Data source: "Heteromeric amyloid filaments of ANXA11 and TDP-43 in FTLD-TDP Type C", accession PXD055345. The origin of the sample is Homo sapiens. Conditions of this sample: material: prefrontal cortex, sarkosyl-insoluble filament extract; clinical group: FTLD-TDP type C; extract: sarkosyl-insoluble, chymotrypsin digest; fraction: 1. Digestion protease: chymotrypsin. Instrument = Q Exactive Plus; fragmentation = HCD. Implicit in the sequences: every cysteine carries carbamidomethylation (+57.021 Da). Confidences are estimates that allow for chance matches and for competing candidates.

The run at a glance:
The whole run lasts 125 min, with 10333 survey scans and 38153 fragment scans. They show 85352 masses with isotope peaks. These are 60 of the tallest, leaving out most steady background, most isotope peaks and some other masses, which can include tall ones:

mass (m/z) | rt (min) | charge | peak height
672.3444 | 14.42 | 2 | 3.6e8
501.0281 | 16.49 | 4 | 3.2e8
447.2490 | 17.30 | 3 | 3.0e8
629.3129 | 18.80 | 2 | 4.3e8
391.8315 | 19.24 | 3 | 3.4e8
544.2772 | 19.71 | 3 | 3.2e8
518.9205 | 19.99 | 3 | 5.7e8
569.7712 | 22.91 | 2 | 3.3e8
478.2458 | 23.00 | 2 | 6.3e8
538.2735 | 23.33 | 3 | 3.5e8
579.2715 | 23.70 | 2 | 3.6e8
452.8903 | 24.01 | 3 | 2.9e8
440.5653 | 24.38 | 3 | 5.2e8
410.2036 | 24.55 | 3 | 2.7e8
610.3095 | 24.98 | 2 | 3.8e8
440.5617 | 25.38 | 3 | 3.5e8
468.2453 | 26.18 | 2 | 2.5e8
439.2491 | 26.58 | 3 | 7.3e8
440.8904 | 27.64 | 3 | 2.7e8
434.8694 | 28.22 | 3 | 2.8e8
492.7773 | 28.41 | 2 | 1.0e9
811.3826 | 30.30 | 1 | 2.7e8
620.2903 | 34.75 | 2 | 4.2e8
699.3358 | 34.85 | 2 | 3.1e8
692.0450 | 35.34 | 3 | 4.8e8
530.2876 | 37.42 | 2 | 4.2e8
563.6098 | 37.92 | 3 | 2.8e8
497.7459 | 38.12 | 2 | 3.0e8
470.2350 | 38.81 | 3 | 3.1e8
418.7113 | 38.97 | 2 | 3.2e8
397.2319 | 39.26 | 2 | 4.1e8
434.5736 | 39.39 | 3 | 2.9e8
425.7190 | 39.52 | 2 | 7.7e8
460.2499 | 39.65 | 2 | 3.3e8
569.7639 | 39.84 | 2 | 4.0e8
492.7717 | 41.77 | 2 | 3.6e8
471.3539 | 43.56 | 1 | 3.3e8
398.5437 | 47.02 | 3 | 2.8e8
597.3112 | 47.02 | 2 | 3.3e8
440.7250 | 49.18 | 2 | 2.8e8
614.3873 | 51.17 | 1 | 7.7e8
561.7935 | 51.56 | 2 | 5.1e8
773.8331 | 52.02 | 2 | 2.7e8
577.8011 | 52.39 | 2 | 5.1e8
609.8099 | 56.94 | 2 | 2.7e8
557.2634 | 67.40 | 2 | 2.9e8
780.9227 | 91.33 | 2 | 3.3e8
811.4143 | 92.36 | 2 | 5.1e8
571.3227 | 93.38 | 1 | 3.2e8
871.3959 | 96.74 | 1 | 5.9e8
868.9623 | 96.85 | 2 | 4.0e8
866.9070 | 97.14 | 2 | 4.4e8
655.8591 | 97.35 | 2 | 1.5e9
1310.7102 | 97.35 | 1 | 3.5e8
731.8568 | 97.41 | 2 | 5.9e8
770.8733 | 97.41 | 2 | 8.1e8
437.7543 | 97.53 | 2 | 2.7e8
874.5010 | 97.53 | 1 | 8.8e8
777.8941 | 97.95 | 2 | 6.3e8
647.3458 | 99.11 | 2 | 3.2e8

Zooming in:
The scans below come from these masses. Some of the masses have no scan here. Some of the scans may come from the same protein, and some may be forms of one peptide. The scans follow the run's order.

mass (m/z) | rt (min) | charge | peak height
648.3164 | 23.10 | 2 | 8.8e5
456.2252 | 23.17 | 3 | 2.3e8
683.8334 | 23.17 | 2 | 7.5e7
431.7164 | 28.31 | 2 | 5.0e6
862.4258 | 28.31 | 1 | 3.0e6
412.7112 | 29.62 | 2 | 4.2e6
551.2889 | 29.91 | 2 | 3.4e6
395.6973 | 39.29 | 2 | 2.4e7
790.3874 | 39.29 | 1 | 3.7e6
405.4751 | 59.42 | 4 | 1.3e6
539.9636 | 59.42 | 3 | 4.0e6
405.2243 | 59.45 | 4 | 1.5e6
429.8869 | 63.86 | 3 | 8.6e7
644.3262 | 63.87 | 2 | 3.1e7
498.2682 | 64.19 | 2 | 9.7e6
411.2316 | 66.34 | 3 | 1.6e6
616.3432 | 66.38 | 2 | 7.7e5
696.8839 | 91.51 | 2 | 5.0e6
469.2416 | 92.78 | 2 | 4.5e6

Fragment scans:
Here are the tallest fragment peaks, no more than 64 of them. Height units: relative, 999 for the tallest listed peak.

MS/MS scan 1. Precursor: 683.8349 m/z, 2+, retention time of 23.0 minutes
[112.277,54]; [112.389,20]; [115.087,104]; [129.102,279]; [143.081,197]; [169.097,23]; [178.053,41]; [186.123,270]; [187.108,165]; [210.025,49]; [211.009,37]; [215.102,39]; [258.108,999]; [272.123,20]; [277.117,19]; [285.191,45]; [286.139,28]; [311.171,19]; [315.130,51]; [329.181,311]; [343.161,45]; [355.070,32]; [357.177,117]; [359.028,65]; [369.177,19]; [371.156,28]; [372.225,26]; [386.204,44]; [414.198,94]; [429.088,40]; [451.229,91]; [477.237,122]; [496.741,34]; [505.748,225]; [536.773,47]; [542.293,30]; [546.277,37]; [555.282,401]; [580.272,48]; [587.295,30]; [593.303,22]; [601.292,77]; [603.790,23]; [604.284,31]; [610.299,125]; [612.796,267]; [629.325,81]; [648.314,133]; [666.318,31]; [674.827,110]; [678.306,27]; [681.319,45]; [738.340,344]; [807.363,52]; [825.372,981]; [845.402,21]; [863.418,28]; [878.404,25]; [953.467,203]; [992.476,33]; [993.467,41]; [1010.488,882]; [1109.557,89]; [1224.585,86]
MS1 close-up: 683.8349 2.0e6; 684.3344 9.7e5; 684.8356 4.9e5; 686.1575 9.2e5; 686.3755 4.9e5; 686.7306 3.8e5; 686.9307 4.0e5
Identified fragments: 115.087 = a2, 143.081 = b2, 186.123 = int GK, 187.108 = int DV-CO, 215.102 = int DV, 258.108 = b3, 272.123 = int DVG, 277.117 = y2-H2O, 285.191 = int VGK, 286.139 = int ADV, 329.181 = a4, 343.161 = int ADVG, 357.177 = b4, 372.225 = int VGKS, 386.204 = a5, 414.198 = b5, 451.229 = y3, 477.237 = y8++, 496.741 = y9-H2O++, 505.748 = y9++, 536.773 = b11++, 542.293 = b6, 546.277 = y10-H2O++, 555.282 = y10++, 580.272 = y4, 601.292 = b12++, 603.790 = y11-H2O++, 604.284 = y11-NH3++, 612.796 = y11++, 629.325 = b7, 648.314 = y12++, 674.827 = precursor-H2O++, 681.319 = y5, 738.340 = y6, 807.363 = y7-H2O, 825.372 = y7, 953.467 = y8, 992.476 = y9-H2O, 993.467 = y9-NH3, 1010.488 = y9, 1109.557 = y10, 1224.585 = y11
ID: AADVGKSGTEREF
P(correct): 99%
Alternative assignments: none
From: ADP/ATP translocase 3 (SLC25A6, P12236)

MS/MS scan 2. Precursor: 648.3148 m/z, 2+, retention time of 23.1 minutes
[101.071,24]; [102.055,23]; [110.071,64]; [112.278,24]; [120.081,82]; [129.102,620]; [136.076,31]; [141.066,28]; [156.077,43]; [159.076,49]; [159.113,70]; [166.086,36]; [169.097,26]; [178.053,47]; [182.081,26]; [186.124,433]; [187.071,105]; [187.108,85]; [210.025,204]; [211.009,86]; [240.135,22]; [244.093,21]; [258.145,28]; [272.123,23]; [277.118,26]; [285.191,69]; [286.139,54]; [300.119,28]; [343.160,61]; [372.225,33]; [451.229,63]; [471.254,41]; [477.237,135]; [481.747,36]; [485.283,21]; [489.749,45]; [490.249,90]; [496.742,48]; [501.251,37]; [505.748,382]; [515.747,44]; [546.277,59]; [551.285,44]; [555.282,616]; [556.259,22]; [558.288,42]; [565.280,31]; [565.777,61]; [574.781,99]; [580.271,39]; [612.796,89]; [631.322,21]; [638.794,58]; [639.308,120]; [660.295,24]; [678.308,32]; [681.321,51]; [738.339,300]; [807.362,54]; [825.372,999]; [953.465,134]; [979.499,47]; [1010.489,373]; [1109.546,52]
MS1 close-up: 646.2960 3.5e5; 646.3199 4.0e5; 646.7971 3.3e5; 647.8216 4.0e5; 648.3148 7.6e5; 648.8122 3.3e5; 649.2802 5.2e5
Relative to scan 1, this peptide measures about 71.04 Da lighter. Shared peaks include that scan's y6, y7, y8, y8++, y9, y9++, y10++ and y11++. Moved by the same mass: scan 1's b3 to 187.071 (b2 here), b4 to 286.139 (b3 here), b5 to 343.160 (b4 here), b6 to 471.254 (b5 here), b7 to 558.288 (b6 here).
Identified fragments: 102.055 = E immonium, 120.081 = F immonium, 159.076 = a2, 166.086 = y1, 186.124 = int GK, 187.071 = b2, 258.145 = a3, 272.123 = int DVG, 277.118 = y2-H2O, 285.191 = int VGK, 286.139 = b3, 343.160 = b4, 372.225 = int VGKS, 451.229 = y3, 471.254 = b5, 477.237 = y8++, 496.742 = y9-H2O++, 501.251 = b10++, 505.748 = y9++, 546.277 = y10-H2O++, 555.282 = y10++, 558.288 = b6, 565.777 = b11++, 580.271 = y4, 612.796 = y11++, 639.308 = precursor-H2O++, 681.321 = y5, 738.339 = y6, 807.362 = y7-H2O, 825.372 = y7, 953.465 = y8, 1010.489 = y9
ID: ADVGKSGTEREF
P(correct): 99%
Alternative assignments: none
From: ADP/ATP translocase 3 (SLC25A6, P12236)

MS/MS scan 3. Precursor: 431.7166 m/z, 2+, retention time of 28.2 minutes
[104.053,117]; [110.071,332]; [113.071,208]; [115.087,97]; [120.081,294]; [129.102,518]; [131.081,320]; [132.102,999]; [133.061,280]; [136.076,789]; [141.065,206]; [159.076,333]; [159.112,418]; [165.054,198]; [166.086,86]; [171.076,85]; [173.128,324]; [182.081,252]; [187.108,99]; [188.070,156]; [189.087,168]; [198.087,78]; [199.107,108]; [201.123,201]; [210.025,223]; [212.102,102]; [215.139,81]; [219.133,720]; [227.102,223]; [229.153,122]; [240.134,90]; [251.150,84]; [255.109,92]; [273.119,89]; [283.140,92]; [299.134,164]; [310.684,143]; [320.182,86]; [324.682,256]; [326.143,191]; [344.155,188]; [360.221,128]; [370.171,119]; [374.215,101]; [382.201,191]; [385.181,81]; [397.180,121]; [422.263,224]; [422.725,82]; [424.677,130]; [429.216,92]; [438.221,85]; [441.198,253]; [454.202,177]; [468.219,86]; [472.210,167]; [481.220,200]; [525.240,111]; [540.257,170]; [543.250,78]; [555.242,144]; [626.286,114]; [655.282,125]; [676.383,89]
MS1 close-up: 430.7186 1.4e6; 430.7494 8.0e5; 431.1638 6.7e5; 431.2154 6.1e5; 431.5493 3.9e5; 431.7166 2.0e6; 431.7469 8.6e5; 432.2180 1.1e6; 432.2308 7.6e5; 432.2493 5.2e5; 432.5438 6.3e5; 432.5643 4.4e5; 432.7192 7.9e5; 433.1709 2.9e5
Identified fragments: 131.081 = a2, 132.102 = y1, 141.065 = b2-H2O, 159.076 = b2, 198.087 = b3-H2O, 201.123 = y2-H2O, 219.133 = y2, 255.109 = b4-H2O, 273.119 = b4, 320.182 = y3, 326.143 = b5-H2O, 344.155 = b5, 397.180 = b6-H2O, 454.202 = b7-H2O, 472.210 = b7, 525.240 = b8-H2O, 543.250 = b8, 626.286 = b9-H2O
ID: ASGGAAGATSL
P(correct): 99%
Alternative assignments: none
From: ADP/ATP translocase 3 (SLC25A6, P12236) (or a close relative)

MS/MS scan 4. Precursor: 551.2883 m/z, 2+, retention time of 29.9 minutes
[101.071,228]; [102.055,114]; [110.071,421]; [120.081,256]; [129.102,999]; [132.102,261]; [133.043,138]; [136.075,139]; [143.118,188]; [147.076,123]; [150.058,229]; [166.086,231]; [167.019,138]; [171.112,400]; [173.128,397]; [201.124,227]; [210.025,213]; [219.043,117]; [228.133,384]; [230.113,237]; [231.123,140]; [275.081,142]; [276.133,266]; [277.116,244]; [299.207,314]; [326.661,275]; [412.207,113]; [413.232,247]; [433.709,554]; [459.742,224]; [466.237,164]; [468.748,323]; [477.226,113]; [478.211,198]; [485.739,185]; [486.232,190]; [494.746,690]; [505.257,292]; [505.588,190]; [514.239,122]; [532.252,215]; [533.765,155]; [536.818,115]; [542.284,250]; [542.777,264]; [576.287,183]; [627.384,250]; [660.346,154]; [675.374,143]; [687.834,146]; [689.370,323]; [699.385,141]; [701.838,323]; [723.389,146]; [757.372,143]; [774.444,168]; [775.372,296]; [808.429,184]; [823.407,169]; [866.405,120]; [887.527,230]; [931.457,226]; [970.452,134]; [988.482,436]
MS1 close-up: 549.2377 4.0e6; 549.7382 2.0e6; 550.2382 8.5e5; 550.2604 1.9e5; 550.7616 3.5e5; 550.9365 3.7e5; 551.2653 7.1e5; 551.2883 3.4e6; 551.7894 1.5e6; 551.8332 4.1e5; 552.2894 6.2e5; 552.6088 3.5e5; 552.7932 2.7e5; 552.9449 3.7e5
Identified fragments: 101.071 = Q immonium, 110.071 = H immonium, 120.081 = F immonium, 143.118 = a2, 166.086 = y1, 171.112 = b2, 228.133 = b3, 230.113 = int TQ, 276.133 = y2-H2O, 277.116 = y2-NH3, 459.742 = b9-H2O++, 466.237 = y8++, 468.748 = b9++, 485.739 = y9-H2O++, 486.232 = y9-NH3++, 494.746 = y9++, 514.239 = y4-H2O, 532.252 = y4, 542.284 = precursor-H2O++, 542.777 = precursor-NH3++, 660.346 = y5, 689.370 = b7-H2O, 775.372 = y6, 808.429 = b8, 931.457 = y8, 988.482 = y9
ID: LGGVDKHTQF
P(correct): 99%
Alternative assignments: none
From: ADP/ATP translocase 3 (SLC25A6, P12236)

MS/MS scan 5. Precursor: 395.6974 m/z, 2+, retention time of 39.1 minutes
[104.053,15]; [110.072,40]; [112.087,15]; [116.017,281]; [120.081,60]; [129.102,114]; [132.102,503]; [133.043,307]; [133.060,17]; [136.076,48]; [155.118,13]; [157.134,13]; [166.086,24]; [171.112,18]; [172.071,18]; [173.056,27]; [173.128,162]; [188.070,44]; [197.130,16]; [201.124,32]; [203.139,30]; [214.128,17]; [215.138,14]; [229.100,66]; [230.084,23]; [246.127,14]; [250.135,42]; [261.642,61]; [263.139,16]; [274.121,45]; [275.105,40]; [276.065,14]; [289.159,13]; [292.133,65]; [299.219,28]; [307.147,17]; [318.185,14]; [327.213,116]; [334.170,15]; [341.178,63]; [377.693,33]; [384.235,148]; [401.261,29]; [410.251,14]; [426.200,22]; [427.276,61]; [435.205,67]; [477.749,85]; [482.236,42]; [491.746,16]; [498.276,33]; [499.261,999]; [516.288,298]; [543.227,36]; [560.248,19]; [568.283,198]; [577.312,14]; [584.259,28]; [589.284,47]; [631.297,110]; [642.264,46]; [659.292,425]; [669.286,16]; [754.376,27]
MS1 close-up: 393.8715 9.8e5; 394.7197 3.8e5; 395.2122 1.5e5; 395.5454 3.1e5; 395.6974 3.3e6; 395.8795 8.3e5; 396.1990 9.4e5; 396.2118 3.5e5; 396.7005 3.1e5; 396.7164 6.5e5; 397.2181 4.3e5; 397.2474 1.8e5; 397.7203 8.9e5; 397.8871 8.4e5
Identified fragments: 112.087 = R-NH3 immonium, 132.102 = y1, 133.043 = C(cam) immonium, 171.112 = int GL, 173.056 = int GD, 214.128 = b2, 250.135 = b5++, 274.121 = y2-H2O, 276.065 = int DC, 292.133 = y2, 299.219 = a3, 327.213 = b3, 384.235 = b4, 482.236 = b5-NH3, 499.261 = b5, 631.297 = a6, 642.264 = b6-NH3, 659.292 = b6
ID: RGLGDCL
P(correct): 99%
Alternative assignments: none
From: ADP/ATP translocase 3 (SLC25A6, P12236) (or a close relative)

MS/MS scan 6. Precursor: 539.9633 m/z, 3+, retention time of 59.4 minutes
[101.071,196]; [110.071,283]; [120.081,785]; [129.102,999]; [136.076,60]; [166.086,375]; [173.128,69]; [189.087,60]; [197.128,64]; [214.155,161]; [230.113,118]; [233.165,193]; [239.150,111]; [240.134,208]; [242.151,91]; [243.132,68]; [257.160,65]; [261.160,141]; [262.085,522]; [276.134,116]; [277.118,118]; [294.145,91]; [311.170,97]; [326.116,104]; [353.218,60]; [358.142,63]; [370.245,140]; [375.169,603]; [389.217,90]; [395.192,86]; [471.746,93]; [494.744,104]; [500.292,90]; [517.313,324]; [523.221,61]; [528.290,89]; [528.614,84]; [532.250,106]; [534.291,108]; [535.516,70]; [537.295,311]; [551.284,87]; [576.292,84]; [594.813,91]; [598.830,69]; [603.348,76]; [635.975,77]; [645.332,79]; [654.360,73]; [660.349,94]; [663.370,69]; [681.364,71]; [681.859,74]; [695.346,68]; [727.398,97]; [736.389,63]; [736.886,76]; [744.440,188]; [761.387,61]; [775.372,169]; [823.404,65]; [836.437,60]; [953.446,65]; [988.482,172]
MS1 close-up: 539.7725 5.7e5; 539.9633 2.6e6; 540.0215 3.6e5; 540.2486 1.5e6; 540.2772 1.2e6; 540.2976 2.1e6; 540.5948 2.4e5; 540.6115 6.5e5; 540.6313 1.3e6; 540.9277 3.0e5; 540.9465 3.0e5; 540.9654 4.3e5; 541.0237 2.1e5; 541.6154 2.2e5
Compared with scan 4, this peptide measures about 516.31 Da heavier. Recurring here: scan 4's y1, y4, y5, y6, y9 and y9++. Shifted by that mass: that scan's b3 to 744.440 (b7 here).
Identified fragments: 101.071 = Q immonium, 110.071 = H immonium, 120.081 = b2-H2O++, 166.086 = y1, 214.155 = int QI-CO, 230.113 = int TQ, 233.165 = int IF-CO, 239.150 = b2-H2O, 240.134 = b2-NH3, 242.151 = int QI, 257.160 = b2, 261.160 = int IF, 276.134 = y2-H2O, 277.118 = y2-NH3, 294.145 = y2, 353.218 = b3-NH3, 370.245 = b3, 389.217 = int QIF, 395.192 = y3, 494.744 = y9++, 517.313 = b4, 532.250 = y4, 534.291 = precursor-NH3+++, 551.284 = y10++, 603.348 = b11-H2O++, 654.360 = b12-NH3++, 660.349 = y5, 681.364 = y12++, 736.389 = y13-H2O++, 736.886 = y13-NH3++, 744.440 = b7, 775.372 = y6, 988.482 = y9
ID: KQIFLGGVDKHTQF
P(correct): 99%
Alternative assignments: none
From: ADP/ATP translocase 3 (SLC25A6, P12236)

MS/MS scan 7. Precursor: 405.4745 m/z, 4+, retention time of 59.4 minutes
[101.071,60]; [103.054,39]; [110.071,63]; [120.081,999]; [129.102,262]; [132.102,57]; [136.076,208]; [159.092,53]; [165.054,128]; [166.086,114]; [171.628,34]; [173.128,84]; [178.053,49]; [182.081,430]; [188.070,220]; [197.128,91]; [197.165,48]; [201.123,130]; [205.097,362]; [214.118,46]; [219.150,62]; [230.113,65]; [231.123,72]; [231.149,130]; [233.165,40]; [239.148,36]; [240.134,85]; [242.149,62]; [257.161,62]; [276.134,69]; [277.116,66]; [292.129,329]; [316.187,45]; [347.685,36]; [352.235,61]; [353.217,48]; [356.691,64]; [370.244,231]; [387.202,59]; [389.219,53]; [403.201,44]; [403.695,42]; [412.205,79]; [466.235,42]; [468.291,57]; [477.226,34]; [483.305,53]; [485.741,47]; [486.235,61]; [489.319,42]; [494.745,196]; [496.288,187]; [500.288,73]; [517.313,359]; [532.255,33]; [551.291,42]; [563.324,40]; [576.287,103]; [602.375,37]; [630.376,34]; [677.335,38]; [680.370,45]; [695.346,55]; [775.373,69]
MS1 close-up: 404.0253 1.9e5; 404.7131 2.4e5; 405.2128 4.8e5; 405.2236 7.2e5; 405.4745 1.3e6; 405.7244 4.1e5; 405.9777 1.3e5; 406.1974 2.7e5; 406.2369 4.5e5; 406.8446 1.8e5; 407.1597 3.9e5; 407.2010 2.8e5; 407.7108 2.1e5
Identified fragments: 101.071 = Q immonium, 110.071 = H immonium, 120.081 = b2-H2O++, 166.086 = y1, 214.118 = int GGV, 239.148 = b2-H2O, 240.134 = b2-NH3, 257.161 = b2, 276.134 = y2-H2O, 277.116 = y2-NH3, 352.235 = b3-H2O, 353.217 = b3-NH3, 370.244 = b3, 389.219 = int QIF, 466.235 = y8++, 485.741 = y9-H2O++, 486.235 = y9-NH3++, 489.319 = a4, 494.745 = y9++, 500.288 = b4-NH3, 517.313 = b4, 532.255 = y4, 551.291 = y10++, 775.373 = y6
ID: KQIFLGGVDKHTQF selected as M+1
P(correct): 99%
Alternative assignments: none
From: ADP/ATP translocase 3 (SLC25A6, P12236)

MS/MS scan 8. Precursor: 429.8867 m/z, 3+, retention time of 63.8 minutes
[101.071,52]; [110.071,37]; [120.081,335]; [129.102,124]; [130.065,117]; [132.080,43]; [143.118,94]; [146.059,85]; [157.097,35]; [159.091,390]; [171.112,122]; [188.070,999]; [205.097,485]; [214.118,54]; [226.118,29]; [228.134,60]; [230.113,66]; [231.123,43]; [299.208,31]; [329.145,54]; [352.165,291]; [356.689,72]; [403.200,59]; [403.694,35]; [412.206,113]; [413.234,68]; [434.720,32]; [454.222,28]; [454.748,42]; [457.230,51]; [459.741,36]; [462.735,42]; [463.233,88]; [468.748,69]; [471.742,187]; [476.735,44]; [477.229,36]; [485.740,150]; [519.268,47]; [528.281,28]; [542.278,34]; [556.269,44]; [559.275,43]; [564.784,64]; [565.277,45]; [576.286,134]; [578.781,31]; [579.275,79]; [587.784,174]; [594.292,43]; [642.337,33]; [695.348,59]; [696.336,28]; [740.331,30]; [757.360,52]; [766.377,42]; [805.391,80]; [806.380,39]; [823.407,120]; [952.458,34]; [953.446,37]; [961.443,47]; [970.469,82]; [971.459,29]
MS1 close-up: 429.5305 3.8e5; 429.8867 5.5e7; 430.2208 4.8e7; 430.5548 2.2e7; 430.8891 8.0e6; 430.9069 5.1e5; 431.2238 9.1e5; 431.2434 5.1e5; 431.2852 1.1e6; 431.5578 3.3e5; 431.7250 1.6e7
Against scan 4, the neutral mass is about 186.08 Da heavier. The peaks in common include that scan's b2, b3 and b9++. Moved by the same mass, divided by the ion's charge: that scan's y1 to 352.165 (y2 here), y6 to 961.443 (y7 here), y8++ to 559.275 (y9++ here), y9++ to 587.784 (y10++ here).
Identified fragments: 101.071 = Q immonium, 110.071 = H immonium, 120.081 = F immonium, 143.118 = a2, 159.091 = W immonium, 171.112 = b2, 205.097 = y1, 214.118 = int GGV, 228.134 = b3, 329.145 = int GGVD, 352.165 = y2, 459.741 = b9-H2O++, 468.748 = b9++, 542.278 = b10++, 559.275 = y9++, 578.781 = y10-H2O++, 579.275 = y10-NH3++, 587.784 = y10++, 961.443 = y7
ID: LGGVDKHTQFW
P(correct): 99%
Alternative assignments: none
From: ADP/ATP translocase 3 (SLC25A6, P12236)

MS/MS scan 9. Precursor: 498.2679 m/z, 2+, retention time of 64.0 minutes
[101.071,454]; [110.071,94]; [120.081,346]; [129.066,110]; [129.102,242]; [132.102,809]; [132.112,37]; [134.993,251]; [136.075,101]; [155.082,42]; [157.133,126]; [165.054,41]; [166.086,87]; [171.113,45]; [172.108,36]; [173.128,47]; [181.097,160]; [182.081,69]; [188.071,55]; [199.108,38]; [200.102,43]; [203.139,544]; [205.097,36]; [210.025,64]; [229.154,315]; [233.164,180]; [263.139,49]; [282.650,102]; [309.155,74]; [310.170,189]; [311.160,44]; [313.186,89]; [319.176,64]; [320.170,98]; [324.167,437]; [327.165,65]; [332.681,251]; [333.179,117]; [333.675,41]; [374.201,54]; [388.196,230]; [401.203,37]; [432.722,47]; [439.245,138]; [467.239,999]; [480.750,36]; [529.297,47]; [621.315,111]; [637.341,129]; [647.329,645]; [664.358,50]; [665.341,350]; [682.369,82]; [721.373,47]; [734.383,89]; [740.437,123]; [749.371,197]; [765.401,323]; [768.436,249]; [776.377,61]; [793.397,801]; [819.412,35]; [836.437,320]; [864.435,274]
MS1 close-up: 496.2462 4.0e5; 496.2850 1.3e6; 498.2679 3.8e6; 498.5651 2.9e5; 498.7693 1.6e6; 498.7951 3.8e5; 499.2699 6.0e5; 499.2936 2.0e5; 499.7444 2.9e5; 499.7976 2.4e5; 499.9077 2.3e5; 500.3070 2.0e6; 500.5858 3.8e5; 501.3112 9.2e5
Identified fragments: 101.071 = Q immonium, 120.081 = F immonium, 132.102 = y1, 136.075 = Y immonium, 171.113 = int PT-CO, 172.108 = int QA-CO, 181.097 = int PT-H2O, 199.108 = int PT, 200.102 = int QA, 203.139 = y2, 282.650 = b4++, 309.155 = int PTQ-H2O, 313.186 = y3-H2O, 320.170 = b2, 324.167 = b5-H2O++, 327.165 = int PTQ, 388.196 = b6-H2O++, 432.722 = b7++, 439.245 = a3, 467.239 = b3, 529.297 = y5, 637.341 = a5, 647.329 = b5-H2O, 665.341 = b5, 765.401 = a6, 776.377 = b6-NH3, 793.397 = b6, 836.437 = a7, 864.435 = b7
ID: RYFPTQAL
P(correct): 99%
Alternative assignments: none
From: ADP/ATP translocase 3 (SLC25A6, P12236) (or a close relative)

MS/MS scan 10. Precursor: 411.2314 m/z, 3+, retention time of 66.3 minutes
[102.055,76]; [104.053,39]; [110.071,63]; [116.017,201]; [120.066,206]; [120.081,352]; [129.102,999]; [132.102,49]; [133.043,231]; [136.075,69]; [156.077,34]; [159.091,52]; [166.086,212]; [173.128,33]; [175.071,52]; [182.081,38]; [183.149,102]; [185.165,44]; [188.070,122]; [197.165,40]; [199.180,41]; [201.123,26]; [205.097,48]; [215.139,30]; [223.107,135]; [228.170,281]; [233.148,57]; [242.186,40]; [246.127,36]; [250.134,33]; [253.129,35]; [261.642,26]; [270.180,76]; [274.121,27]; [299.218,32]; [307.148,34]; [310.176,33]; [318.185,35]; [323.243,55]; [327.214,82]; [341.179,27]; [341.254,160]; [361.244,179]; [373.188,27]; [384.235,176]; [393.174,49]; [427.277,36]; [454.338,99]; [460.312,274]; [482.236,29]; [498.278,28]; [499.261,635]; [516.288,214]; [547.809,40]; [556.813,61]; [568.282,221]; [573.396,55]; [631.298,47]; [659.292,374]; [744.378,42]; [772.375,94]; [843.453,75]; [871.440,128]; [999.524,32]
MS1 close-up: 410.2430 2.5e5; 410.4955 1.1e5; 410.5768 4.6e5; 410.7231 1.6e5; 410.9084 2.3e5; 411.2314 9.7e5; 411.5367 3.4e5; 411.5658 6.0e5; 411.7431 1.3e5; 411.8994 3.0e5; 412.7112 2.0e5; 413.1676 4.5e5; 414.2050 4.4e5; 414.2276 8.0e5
Against scan 5, this peptide measures about 441.29 Da heavier. The peaks in common include scan 5's b3, b4, b5, b5++ and b6. Shifted by that mass: scan 5's y1 to 573.396 (y5 here).
Identified fragments: 102.055 = y1-H2O, 120.066 = y1, 133.043 = C(cam) immonium, 215.139 = y2-H2O, 233.148 = y2, 250.134 = b5++, 299.218 = a3, 327.214 = b3, 341.254 = int LVK, 361.244 = y3, 373.188 = int CLV, 384.235 = b4, 454.338 = int LVKI, 460.312 = y4, 482.236 = b5-NH3, 499.261 = b5, 547.809 = b10-H2O++, 556.813 = b10++, 573.396 = y5, 631.298 = a6, 659.292 = b6, 744.378 = a7, 772.375 = b7, 843.453 = a8, 871.440 = b8
ID: RGLGDCLVKIT
P(correct): 99%
Alternative assignments: none
From: ADP/ATP translocase 3 (SLC25A6, P12236)

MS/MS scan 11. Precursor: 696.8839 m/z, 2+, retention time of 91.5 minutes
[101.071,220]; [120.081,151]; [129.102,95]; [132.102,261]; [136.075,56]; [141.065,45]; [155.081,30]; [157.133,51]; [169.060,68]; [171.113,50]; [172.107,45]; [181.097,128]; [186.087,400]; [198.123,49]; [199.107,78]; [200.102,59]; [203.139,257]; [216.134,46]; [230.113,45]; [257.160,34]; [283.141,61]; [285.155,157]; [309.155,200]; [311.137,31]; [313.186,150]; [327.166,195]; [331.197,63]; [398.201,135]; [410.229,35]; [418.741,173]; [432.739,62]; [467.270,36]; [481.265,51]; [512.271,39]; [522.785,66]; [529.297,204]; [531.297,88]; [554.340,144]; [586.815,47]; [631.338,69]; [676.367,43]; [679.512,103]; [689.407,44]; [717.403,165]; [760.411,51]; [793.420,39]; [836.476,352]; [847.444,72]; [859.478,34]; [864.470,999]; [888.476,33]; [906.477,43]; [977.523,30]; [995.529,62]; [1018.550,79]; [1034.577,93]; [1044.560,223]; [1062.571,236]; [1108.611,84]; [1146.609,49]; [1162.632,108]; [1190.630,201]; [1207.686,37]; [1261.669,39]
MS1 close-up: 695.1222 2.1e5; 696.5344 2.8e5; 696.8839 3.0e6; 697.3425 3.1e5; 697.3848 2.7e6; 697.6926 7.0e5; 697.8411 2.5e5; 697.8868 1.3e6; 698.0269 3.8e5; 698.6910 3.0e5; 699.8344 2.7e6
Relative to scan 9, the neutral mass is about 397.23 Da heavier. Shared peaks include that scan's y1, y2 and y5. Moved by the same mass, divided by the ion's charge: that scan's b2 to 717.403 (b6 here), b3 to 864.470 (b7 here), b4++ to 481.265 (b8++ here), b5 to 1062.571 (b9 here), b6 to 1190.630 (b10 here).
Identified fragments: 101.071 = Q immonium, 120.081 = F immonium, 132.102 = y1, 136.075 = Y immonium, 169.060 = b2-NH3, 171.113 = int PT-CO, 172.107 = int QA-CO, 181.097 = int PT-H2O, 186.087 = b2, 199.107 = int PT, 200.102 = int QA, 203.139 = y2, 230.113 = int TQ, 257.160 = a3, 283.141 = int YF-CO, 285.155 = b3, 309.155 = int PTQ-H2O, 311.137 = int YF, 313.186 = y3-H2O, 327.166 = int PTQ, 331.197 = y3, 398.201 = int PTQA, 432.739 = b7++, 481.265 = b8++, 512.271 = y5-NH3, 522.785 = b9-H2O++, 529.297 = y5, 554.340 = b5, 586.815 = b10-H2O++, 631.338 = b11++, 676.367 = y6, 689.407 = a6, 717.403 = b6, 836.476 = a7, 847.444 = b7-NH3, 864.470 = b7, 977.523 = y8-H2O, 995.529 = y8, 1034.577 = a9, 1044.560 = b9-H2O, 1062.571 = b9, 1108.611 = y9, 1162.632 = a10, 1190.630 = b10, 1207.686 = y10, 1261.669 = b11
ID: ANVIRYFPTQAL
P(correct): 99%
Alternative assignments: none
From: ADP/ATP translocase 3 (SLC25A6, P12236) (or a close relative)

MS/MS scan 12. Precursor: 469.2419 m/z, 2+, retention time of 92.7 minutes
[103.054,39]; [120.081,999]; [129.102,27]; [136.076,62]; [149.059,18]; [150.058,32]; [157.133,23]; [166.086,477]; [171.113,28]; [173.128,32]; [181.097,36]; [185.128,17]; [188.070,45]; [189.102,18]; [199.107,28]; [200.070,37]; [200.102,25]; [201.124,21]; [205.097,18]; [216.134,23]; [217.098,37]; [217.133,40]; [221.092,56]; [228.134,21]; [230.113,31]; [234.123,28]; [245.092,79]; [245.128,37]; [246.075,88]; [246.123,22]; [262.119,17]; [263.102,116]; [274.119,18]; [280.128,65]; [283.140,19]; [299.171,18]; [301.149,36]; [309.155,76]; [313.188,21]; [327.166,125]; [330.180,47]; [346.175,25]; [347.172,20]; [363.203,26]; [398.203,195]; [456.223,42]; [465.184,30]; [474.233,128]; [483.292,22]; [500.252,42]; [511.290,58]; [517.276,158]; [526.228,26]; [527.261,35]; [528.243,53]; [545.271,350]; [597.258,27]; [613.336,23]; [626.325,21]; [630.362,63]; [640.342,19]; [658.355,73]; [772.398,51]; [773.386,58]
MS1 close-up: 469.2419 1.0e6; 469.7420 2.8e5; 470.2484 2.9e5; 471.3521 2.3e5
Identified fragments: 120.081 = F immonium, 157.133 = int AL-CO, 166.086 = y1, 171.113 = int PT-CO, 181.097 = int PT-H2O, 185.128 = int AL, 199.107 = int PT, 200.102 = int QA, 217.133 = a2, 228.134 = int LN, 230.113 = int TQ, 245.128 = b2, 262.119 = y2-H2O, 263.102 = y2-NH3, 280.128 = y2, 283.140 = int TQA-H2O, 299.171 = int ALN, 301.149 = int TQA, 309.155 = int PTQ-H2O, 313.188 = int QAL, 327.166 = int PTQ, 346.175 = b3, 398.203 = int PTQA, 456.223 = b4-H2O, 474.233 = b4, 511.290 = int PTQAL, 517.276 = a5, 527.261 = b5-H2O, 528.243 = b5-NH3, 545.271 = b5, 630.362 = a6, 640.342 = b6-H2O, 658.355 = b6, 772.398 = b7, 773.386 = y7-NH3
ID: FPTQALNF
P(correct): 90%
Alternative assignments: none
From: ADP/ATP translocase 3 (SLC25A6, P12236) (or a close relative)

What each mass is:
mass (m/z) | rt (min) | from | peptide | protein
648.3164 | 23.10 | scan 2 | ADVGKSGTEREF | SLC25A6
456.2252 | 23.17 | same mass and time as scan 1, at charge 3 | AADVGKSGTEREF | SLC25A6
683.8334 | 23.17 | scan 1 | AADVGKSGTEREF | SLC25A6
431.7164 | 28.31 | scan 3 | ASGGAAGATSL | SLC25A6 (or a close relative)
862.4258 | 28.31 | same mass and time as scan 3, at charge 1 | ASGGAAGATSL | SLC25A6 (or a close relative)
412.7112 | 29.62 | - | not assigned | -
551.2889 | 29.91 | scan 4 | LGGVDKHTQF | SLC25A6
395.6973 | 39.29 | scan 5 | RGLGDCL | SLC25A6 (or a close relative)
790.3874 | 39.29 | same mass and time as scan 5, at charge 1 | RGLGDCL | SLC25A6 (or a close relative)
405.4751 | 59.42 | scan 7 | KQIFLGGVDKHTQF selected as M+1 | SLC25A6
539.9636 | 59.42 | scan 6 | KQIFLGGVDKHTQF | SLC25A6
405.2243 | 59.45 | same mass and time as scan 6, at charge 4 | KQIFLGGVDKHTQF | SLC25A6
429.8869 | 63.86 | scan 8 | LGGVDKHTQFW | SLC25A6
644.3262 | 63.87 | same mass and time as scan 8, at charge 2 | LGGVDKHTQFW | SLC25A6
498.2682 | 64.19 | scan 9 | RYFPTQAL | SLC25A6 (or a close relative)
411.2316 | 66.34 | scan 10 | RGLGDCLVKIT | SLC25A6
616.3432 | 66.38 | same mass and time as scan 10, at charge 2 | RGLGDCLVKIT | SLC25A6
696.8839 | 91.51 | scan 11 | ANVIRYFPTQAL | SLC25A6 (or a close relative)
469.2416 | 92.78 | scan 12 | FPTQALNF | SLC25A6 (or a close relative)

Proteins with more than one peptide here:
- Scans 1, 2, 3, 4, 5, 6, 7, 8, 9, 10, 11 and 12: 11 peptides of ADP/ATP translocase 3 (SLC25A6, P12236). These scans cover residues 76-89, 96-110, 118-128 and 142-165 of its 298 residues. 5 of the peptides could also come from a close relative.